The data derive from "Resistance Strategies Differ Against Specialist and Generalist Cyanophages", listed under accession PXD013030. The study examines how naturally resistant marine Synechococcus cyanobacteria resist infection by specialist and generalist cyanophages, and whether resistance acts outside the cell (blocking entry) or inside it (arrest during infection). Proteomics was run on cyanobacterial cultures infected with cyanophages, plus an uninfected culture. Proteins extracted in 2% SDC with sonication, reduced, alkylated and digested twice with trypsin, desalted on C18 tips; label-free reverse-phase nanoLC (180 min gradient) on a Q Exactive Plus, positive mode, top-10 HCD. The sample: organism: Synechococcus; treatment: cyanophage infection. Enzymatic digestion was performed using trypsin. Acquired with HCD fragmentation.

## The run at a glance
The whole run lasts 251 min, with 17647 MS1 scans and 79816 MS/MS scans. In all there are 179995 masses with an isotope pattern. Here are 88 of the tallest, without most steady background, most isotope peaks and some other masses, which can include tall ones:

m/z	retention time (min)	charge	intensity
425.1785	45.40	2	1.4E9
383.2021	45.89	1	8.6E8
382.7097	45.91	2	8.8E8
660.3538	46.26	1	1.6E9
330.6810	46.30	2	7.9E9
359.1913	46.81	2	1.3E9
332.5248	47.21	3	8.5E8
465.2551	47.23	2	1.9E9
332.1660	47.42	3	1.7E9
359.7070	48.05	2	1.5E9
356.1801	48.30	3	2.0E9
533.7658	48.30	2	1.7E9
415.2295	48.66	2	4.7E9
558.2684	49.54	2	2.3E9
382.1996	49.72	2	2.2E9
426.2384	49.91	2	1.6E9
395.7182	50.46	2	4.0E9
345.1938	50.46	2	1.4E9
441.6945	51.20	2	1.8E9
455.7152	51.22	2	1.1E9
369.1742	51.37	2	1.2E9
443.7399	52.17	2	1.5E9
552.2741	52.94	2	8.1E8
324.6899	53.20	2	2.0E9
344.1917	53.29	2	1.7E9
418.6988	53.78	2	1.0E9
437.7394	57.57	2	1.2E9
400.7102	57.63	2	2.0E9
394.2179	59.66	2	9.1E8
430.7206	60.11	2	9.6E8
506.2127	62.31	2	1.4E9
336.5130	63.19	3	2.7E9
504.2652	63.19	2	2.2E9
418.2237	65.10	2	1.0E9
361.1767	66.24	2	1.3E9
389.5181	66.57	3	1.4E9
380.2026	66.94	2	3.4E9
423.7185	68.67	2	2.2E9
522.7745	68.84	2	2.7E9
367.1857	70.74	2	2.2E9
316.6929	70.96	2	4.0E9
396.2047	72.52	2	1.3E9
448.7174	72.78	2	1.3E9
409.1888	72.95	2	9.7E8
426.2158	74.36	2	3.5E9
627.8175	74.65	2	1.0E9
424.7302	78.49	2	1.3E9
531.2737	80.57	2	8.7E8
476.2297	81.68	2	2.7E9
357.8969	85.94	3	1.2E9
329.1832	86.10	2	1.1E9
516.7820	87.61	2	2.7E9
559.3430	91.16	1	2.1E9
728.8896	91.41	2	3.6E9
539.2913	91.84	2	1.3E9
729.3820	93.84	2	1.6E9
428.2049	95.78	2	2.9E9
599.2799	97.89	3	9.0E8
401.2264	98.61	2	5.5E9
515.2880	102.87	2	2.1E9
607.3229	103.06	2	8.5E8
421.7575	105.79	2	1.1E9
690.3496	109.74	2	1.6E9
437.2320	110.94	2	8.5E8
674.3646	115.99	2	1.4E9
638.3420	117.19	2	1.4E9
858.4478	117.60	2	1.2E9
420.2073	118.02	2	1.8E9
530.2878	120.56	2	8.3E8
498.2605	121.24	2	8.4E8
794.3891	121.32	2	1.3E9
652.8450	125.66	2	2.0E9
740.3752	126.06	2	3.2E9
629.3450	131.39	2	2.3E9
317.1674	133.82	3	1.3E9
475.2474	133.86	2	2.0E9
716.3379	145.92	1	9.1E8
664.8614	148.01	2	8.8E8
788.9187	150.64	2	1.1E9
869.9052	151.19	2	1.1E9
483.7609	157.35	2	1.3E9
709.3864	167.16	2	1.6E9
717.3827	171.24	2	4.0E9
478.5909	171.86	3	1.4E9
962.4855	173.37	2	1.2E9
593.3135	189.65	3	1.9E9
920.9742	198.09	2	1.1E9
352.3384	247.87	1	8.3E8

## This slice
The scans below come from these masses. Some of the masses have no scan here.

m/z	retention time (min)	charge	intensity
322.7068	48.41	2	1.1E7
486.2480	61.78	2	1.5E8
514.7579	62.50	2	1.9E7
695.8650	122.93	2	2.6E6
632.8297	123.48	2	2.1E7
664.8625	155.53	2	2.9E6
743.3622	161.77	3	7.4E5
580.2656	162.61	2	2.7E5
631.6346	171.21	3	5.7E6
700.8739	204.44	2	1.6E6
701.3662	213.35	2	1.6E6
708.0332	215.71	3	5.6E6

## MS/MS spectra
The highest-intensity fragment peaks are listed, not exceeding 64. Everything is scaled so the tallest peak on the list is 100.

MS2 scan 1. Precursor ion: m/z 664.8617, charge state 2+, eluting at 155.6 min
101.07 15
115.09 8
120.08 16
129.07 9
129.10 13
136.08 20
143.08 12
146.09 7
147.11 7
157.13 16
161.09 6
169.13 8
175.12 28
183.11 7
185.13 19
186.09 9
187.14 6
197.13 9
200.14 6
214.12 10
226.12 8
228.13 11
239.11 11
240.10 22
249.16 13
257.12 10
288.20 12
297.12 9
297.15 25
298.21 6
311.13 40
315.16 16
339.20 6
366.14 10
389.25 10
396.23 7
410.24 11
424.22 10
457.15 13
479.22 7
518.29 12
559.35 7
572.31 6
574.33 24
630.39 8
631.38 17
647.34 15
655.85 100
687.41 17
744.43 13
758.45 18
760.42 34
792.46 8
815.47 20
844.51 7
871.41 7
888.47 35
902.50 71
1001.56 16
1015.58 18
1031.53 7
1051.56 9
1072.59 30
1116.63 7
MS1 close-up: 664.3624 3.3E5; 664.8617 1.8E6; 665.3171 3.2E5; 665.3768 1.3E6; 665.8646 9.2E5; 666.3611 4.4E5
Assignments: 175.12 y1 +R, 288.20 y2 +I, 389.25 y3 +T, 518.29 y4 +E, 631.38 y5 +L, 760.42 y6 +E, 888.47 y7 +Q, 1001.56 y8 +L, 1072.59 y9 +A, 257.12 b2 +QQ, 239.11 b2-H2O, 240.10 b2-NH3, 311.13 b3-NH3, 424.22 b4-NH3, 101.07 a1, 655.85 p-H2O^2, 157.13 int(AL-CO), 185.13 int(AL)
Proposed sequence: QQALQELETIR
Probability: 0.99
Competing matches: none in contention
Probably mixed in: AAATISANASAIIR, 2+, precursor 665.38. Ions: 143.08 b2, 214.12 b3, 315.16 b4, 559.35 y5, 630.39 y6, 744.43 y7, 815.47 y8, 902.50 y9, 1015.58 y10, 1116.63 y11

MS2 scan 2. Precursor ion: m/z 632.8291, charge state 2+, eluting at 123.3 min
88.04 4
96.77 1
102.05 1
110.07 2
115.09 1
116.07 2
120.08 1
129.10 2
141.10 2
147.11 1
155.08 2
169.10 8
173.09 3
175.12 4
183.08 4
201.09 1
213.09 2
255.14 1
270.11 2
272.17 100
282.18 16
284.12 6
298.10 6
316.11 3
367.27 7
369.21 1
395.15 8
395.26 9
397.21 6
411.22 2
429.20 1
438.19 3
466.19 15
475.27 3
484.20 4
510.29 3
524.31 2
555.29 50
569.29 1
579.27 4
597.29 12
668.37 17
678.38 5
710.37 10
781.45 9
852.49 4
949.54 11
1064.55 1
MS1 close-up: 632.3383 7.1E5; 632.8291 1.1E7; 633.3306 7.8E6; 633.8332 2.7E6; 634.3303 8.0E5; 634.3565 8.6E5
Assignments: 175.12 y1 +R, 272.17 y2 +P, 555.29 y5 +PAD, 668.37 y6 +I, 781.45 y7 +L, 852.49 y8 +A, 949.54 y9 +P, 475.27 y9^2, 201.09 b2 +EA, 316.11 b3 +D, 484.20 b5 +PA, 597.29 b6 +L, 710.37 b7 +I, 255.14 y2-NH3, 183.08 b2-H2O, 298.10 b3-H2O, 395.15 b4-H2O, 466.19 b5-H2O, 579.27 b6-H2O, 102.05 a1, 173.09 a2, 569.29 a6, 141.10 int(PA-CO), 169.10 int(PA), 213.09 int(DP), 282.18 int(PAL), 284.12 int(ADP), 395.26 int(PALI), 397.21 int(DPAL), 88.04 imm D
Proposed sequence: EADPALIPADPR
Probability: 0.99
Competing matches: none in contention

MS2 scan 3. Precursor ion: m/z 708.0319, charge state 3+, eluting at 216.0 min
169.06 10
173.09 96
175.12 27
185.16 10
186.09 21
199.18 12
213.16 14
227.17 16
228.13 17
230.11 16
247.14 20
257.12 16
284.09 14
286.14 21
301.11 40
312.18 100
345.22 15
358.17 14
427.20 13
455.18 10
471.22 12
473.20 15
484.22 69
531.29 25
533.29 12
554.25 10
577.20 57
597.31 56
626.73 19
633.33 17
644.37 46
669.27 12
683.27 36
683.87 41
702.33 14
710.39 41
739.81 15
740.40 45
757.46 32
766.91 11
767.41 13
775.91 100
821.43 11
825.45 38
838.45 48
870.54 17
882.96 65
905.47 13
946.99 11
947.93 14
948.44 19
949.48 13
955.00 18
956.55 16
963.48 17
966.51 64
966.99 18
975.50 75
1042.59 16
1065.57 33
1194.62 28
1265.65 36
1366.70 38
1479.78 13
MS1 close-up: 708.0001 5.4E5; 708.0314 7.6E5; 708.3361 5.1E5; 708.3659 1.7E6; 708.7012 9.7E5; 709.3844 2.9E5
Assignments: 175.12 y1 +R, 312.18 y2 +H, 427.20 y3 +D, 484.22 y4 +G, 597.31 y5 +L, 710.39 y6 +L, 838.45 y7 +Q, 966.51 y8 +Q, 1065.57 y9 +V, 533.29 y9^2, 1194.62 y10 +E, 1265.65 y11 +A, 633.33 y11^2, 1366.70 y12 +T, 1479.78 y13 +L, 775.91 y14^2 +A, 825.45 y15^2 +V, 882.96 y16^2 +D, 946.99 y17^2 +Q, 975.50 y18^2 +G, 173.09 b2 +TA, 230.11 b3 +G, 358.17 b4 +Q, 473.20 b5 +D, 821.43 y7-NH3, 949.48 y8-NH3, 766.91 y14-H2O^2, 767.41 y14-NH3^2, 966.99 y18-NH3^2, 455.18 b5-H2O, 554.25 b6-H2O, 186.09 int(GQ), 199.18 int(LL-CO), 227.17 int(LL), 228.13 int(VQ), 257.12 int(QQ), 286.14 int(DVA), 301.11 int(GQD)
Proposed sequence: TAGQDVALTAEVQQLLGDHR
Probability: 0.99
Competing matches: none in contention

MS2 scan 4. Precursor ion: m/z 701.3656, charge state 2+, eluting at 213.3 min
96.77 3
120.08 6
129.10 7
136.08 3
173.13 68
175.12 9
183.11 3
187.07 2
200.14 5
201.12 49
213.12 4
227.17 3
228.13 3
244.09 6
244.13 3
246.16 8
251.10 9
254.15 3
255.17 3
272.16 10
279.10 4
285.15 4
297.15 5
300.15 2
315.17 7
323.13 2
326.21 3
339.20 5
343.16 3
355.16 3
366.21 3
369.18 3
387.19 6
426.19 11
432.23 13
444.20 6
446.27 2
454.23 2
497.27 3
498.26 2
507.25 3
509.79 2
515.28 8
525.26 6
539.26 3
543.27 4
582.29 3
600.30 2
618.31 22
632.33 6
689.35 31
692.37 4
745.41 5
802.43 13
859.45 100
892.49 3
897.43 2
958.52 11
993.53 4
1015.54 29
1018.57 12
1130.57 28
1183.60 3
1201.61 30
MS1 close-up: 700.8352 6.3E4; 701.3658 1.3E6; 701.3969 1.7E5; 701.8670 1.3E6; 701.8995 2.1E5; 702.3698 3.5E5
Assignments: 175.12 y1 +R, 246.16 y2 +A, 432.23 y3 +W, 618.31 y4 +W, 689.35 y5 +A, 802.43 y6 +L, 859.45 y7 +G, 958.52 y8 +V, 1015.54 y9 +G, 1130.57 y10 +N[+0.9840], 1201.61 y11 +A, 201.12 b2 +SL, 272.16 b3 +A, 387.19 b4 +N[+0.9840], 444.20 b5 +G, 543.27 b6 +V, 600.30 b7 +G, 183.11 b2-H2O, 254.15 b3-H2O, 369.18 b4-H2O, 426.19 b5-H2O, 525.26 b6-H2O, 582.29 b7-H2O, 173.13 a2, 515.28 a6, 187.07 int(AN[+0.9840]), 244.09 int(AN[+0.9840]G), 300.15 int(LAN[+0.9840]), 343.16 int(AN[+0.9840]GV)
Proposed sequence: SLAN[+0.9840]GVGLAWWAR
Probability: 0.99
Competing matches: none in contention

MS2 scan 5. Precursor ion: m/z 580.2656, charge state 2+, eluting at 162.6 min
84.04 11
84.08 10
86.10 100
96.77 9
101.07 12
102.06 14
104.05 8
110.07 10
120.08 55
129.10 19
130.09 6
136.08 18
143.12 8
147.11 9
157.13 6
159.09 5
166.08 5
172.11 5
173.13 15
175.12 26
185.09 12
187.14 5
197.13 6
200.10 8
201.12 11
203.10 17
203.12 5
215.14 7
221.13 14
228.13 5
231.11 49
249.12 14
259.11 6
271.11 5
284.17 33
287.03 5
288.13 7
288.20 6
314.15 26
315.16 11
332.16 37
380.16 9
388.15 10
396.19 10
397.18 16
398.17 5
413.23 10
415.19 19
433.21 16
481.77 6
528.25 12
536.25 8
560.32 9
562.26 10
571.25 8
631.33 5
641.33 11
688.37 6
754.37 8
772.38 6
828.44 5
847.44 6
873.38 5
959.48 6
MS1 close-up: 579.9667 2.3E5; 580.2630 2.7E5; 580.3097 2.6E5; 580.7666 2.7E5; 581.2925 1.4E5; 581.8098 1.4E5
Assignments: 175.12 y1 +R, 413.23 y3 +HT, 528.25 y4 +D, 641.33 y5 +L, 772.38 y6 +M, 259.11 b2 +[-17.0265]-QF, 388.15 b3 +E, 754.37 y6-H2O, 84.04 a1, 231.11 a2, 571.25 p-H2O^2, 86.10 imm L/I, 101.07 imm Q, 102.06 imm E, 104.05 imm M, 110.07 imm H, 120.08 imm F
Proposed sequence: [-17.0265]-QFEMLDHTR
Probability: 0.99
Competing matches: none in contention

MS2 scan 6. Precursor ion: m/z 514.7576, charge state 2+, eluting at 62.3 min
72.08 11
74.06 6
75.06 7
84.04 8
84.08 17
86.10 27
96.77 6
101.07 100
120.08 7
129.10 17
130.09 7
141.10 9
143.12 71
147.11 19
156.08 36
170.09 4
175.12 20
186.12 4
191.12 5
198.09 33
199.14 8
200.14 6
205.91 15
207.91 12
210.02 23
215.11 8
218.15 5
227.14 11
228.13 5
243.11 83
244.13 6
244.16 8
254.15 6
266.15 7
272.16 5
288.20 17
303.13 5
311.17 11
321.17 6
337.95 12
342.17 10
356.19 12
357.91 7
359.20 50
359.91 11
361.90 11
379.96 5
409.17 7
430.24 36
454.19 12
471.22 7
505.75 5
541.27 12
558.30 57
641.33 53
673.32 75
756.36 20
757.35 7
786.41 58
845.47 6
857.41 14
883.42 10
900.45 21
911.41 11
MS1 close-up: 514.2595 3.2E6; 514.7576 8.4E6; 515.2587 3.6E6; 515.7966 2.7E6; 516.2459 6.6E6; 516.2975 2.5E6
Assignments: 175.12 y1 +R, 359.20 y3 +PS, 430.24 y4 +A, 558.30 y5 +Q, 673.32 y6 +D, 786.41 y7 +L, 900.45 y8 +N, 243.11 b2 +[+57.0215]-AN, 356.19 b3 +L, 471.22 b4 +D, 342.17 y3-NH3, 541.27 y5-NH3, 883.42 y8-NH3, 454.19 b4-NH3, 101.07 a1, 215.11 a2, 505.75 p-H2O^2, 200.14 int(NL-CO), 228.13 int(NL), 84.04 imm Q-NH3, 86.10 imm L/I
Proposed sequence: [+57.0215]-ANLDQAPSR
Probability: 0.90
Competing matches: none in contention

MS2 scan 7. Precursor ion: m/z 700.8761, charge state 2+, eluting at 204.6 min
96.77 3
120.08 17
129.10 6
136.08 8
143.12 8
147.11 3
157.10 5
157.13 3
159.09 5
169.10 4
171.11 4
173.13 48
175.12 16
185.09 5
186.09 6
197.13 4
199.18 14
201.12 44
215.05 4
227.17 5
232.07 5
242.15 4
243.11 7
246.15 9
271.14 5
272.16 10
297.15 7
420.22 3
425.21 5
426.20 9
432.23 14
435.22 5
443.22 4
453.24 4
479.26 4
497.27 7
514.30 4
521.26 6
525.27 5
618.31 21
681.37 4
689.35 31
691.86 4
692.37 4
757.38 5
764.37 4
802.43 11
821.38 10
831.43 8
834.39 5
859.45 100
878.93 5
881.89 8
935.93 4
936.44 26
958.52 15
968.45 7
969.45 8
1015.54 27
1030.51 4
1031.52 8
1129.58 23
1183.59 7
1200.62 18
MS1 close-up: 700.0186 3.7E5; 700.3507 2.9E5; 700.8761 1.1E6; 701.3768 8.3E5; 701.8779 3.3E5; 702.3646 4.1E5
Compared with scan 4, this peptide measures about 0.98 Da lighter. Recurring here: that scan's y2, y3, y4, y5, y6, y7, y8 and y9. Moved by the same mass: that scan's b5 to 443.22, y10 to 1129.58, y11 to 1200.62.
Assignments: 175.12 y1 +R, 246.15 y2 +A, 432.23 y3 +W, 618.31 y4 +W, 689.35 y5 +A, 802.43 y6 +L, 859.45 y7 +G, 958.52 y8 +V, 1015.54 y9 +G, 1129.58 y10 +N, 1200.62 y11 +A, 201.12 b2 +SL, 272.16 b3 +A, 443.22 b5 +NG, 1183.59 y11-NH3, 425.21 b5-H2O, 426.20 b5-NH3, 525.27 b6-NH3, 173.13 a2, 691.86 p-H2O^2, 129.10 int(GV-CO), 143.12 int(GL-CO), 157.10 int(GV), 171.11 int(GL), 186.09 int(AN), 242.15 int(GLA), 243.11 int(ANG), 271.14 int(NGV), 159.09 imm W, 692.37 p-H2O^2 isotope
Proposed sequence: SLANGVGLAWWAR
Probability: 0.99
Competing matches: none in contention

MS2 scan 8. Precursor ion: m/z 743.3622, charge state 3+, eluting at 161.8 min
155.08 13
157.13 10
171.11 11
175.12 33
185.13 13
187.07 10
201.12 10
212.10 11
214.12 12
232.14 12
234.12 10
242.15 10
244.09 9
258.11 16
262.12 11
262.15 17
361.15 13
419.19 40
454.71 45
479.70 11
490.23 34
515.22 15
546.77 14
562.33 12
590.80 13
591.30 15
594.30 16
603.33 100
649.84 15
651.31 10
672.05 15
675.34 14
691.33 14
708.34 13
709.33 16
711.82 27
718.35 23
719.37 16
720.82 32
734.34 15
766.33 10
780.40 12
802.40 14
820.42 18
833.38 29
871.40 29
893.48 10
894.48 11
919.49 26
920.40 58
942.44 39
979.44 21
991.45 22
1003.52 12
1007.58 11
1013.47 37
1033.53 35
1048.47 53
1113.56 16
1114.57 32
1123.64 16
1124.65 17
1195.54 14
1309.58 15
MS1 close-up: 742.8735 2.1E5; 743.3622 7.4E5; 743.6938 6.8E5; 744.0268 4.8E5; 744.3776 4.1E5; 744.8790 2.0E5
Assignments: 175.12 y1 +R, 262.15 y2 +S, 603.33 y5 +PMI, 718.35 y6 +D, 833.38 y7 +D, 920.40 y8 +S, 991.45 y9 +A, 1048.47 y10 +G, 1195.54 y11 +F, 1309.58 y12 +N, 719.37 b6, 820.42 b7 +T, 919.49 b8 +V, 1033.53 b9 +N, 590.80 b10^2 +F, 802.40 b7-H2O, 591.30 b10^2 isotope
Proposed sequence: KAYLDQTVNFGASDDPMISR
Probability: 0.99
Competing matches: none in contention
Probably mixed in: EGAIGYLNQSYIR, 2+, precursor 742.38. Ions: 187.07 b2, 258.11 b3, 780.40 y6, 893.48 y7, 1113.56 y9

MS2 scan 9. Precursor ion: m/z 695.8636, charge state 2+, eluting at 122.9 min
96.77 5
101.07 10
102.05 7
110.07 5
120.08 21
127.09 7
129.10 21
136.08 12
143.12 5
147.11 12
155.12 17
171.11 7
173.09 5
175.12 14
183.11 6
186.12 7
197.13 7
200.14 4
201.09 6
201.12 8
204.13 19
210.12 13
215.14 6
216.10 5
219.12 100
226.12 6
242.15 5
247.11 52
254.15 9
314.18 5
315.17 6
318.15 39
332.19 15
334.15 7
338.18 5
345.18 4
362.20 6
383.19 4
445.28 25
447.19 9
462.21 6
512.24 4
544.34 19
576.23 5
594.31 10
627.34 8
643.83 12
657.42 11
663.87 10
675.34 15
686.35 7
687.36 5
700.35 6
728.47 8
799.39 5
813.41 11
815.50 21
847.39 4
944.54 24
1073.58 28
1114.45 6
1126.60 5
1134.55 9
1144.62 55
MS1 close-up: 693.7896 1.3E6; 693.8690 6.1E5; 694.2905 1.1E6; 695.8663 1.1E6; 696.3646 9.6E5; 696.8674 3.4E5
Assignments: 147.11 y1 +K, 204.13 y2 +G, 332.19 y3 +Q, 445.28 y4 +L, 544.34 y5 +V, 657.42 y6 +I, 728.47 y7 +A, 815.50 y8 +S, 944.54 y9 +E, 1073.58 y10 +E, 1144.62 y11 +A, 247.11 b2 +M[+15.9949]V, 318.15 b3 +A, 447.19 b4 +E, 576.23 b5 +E, 847.39 b8 +SAI, 129.10 y1-H2O, 186.12 y2-H2O, 314.18 y3-H2O, 315.17 y3-NH3, 1126.60 y11-H2O, 183.11 b2-CH4SO, 254.15 b3-CH4SO, 383.19 b4-CH4SO, 512.24 b5-CH4SO, 219.12 a2, 663.87 p-CH4SO^2, 143.12 int(VA-CO), 171.11 int(VA), 173.09 int(AE-CO), 201.09 int(AE), 242.15 int(LQ), 101.07 imm Q, 102.05 imm E
Proposed sequence: M[+15.9949]VAEESAIVLQGK
Probability: 0.99
Competing matches: none in contention

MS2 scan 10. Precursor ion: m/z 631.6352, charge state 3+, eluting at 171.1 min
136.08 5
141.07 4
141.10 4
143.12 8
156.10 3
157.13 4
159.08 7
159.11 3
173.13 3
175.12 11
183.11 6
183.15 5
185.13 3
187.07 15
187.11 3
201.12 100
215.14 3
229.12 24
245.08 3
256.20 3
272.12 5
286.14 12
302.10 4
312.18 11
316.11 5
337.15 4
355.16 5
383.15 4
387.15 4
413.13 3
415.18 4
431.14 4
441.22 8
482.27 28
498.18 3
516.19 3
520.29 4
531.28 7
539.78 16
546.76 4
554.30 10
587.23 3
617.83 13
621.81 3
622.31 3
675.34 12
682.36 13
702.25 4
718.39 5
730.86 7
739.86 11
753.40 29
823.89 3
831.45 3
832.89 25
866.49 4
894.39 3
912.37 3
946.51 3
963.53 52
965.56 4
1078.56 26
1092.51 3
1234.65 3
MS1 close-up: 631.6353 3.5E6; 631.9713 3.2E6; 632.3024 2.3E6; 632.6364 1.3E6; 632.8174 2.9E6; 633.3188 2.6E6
Assignments: 175.12 y1 +R, 312.18 y2 +H, 441.22 y3 +E, 554.30 y4 +L, 682.36 y5 +Q, 753.40 y6 +A, 866.49 y7 +I, 963.53 y8 +P, 482.27 y8^2, 1078.56 y9 +D, 539.78 y9^2, 1234.65 y11 +GV, 617.83 y11^2, 675.34 y12^2 +D, 739.86 y13^2 +E, 832.89 y15^2 +GE, 229.12 b2 +DL, 286.14 b3 +G, 415.18 b4 +E, 946.51 y8-NH3, 730.86 y13-H2O^2, 823.89 y15-H2O^2, 201.12 a2, 157.13 int(IA-CO), 159.08 int(GE-CO), 185.13 int(IA), 187.07 int(GE), 245.08 int(ED), 272.12 int(DGV), 302.10 int(EDG), 316.11 int(GEE), 431.14 int(GEED)
Proposed sequence: DLGEEDGVDPIAQLEHR
Probability: 0.99
Competing matches: none in contention

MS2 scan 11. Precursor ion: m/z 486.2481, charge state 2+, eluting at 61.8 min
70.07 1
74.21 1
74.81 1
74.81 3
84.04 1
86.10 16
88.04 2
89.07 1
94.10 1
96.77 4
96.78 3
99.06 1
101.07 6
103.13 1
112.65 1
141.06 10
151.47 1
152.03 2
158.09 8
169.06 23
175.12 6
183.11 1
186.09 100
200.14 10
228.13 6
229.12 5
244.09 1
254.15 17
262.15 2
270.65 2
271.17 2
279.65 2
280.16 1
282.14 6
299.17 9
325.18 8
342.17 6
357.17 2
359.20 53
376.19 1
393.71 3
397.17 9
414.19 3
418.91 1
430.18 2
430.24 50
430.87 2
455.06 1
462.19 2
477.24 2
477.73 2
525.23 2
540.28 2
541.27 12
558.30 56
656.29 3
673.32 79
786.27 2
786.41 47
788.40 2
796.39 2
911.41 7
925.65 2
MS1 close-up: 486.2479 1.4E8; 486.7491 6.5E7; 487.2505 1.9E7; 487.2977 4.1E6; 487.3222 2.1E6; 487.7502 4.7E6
Compared with scan 6, this peptide measures about 57.02 Da lighter. The peaks in common include scan 6's y1, y3, y4, y5, y6 and y7. Moved by the same mass: that scan's b2 to 186.09, b3 to 299.17, b4 to 414.19.
Assignments: 175.12 y1 +R, 262.15 y2 +S, 359.20 y3 +P, 430.24 y4 +A, 558.30 y5 +Q, 279.65 y5^2, 673.32 y6 +D, 786.41 y7 +L, 393.71 y7^2, 186.09 b2 +AN, 299.17 b3 +L, 414.19 b4 +D, 342.17 y3-NH3, 541.27 y5-NH3, 270.65 y5-H2O^2, 656.29 y6-NH3, 169.06 b2-NH3, 282.14 b3-NH3, 397.17 b4-NH3, 525.23 b5-NH3, 158.09 a2, 271.17 a3, 477.24 p-H2O^2, 477.73 p-NH3^2, 200.14 int(NL-CO), 228.13 int(NL), 229.12 int(LD), 244.09 int(DQ), 357.17 int(LDQ), 70.07 imm P, 84.04 imm Q-NH3, 86.10 imm L/I, 88.04 imm D, 101.07 imm Q
Proposed sequence: ANLDQAPSR
Probability: 0.99
Competing matches: none in contention

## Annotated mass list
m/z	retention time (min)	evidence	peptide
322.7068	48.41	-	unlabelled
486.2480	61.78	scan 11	ANLDQAPSR
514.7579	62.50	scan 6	[+57.0215]-ANLDQAPSR
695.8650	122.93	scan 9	M[+15.9949]VAEESAIVLQGK
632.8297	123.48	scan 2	EADPALIPADPR
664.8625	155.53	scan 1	QQALQELETIR
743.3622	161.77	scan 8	KAYLDQTVNFGASDDPMISR
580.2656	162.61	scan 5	[-17.0265]-QFEMLDHTR
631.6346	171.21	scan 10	DLGEEDGVDPIAQLEHR
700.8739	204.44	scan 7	SLANGVGLAWWAR
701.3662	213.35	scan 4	SLAN[+0.9840]GVGLAWWAR
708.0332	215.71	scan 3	TAGQDVALTAEVQQLLGDHR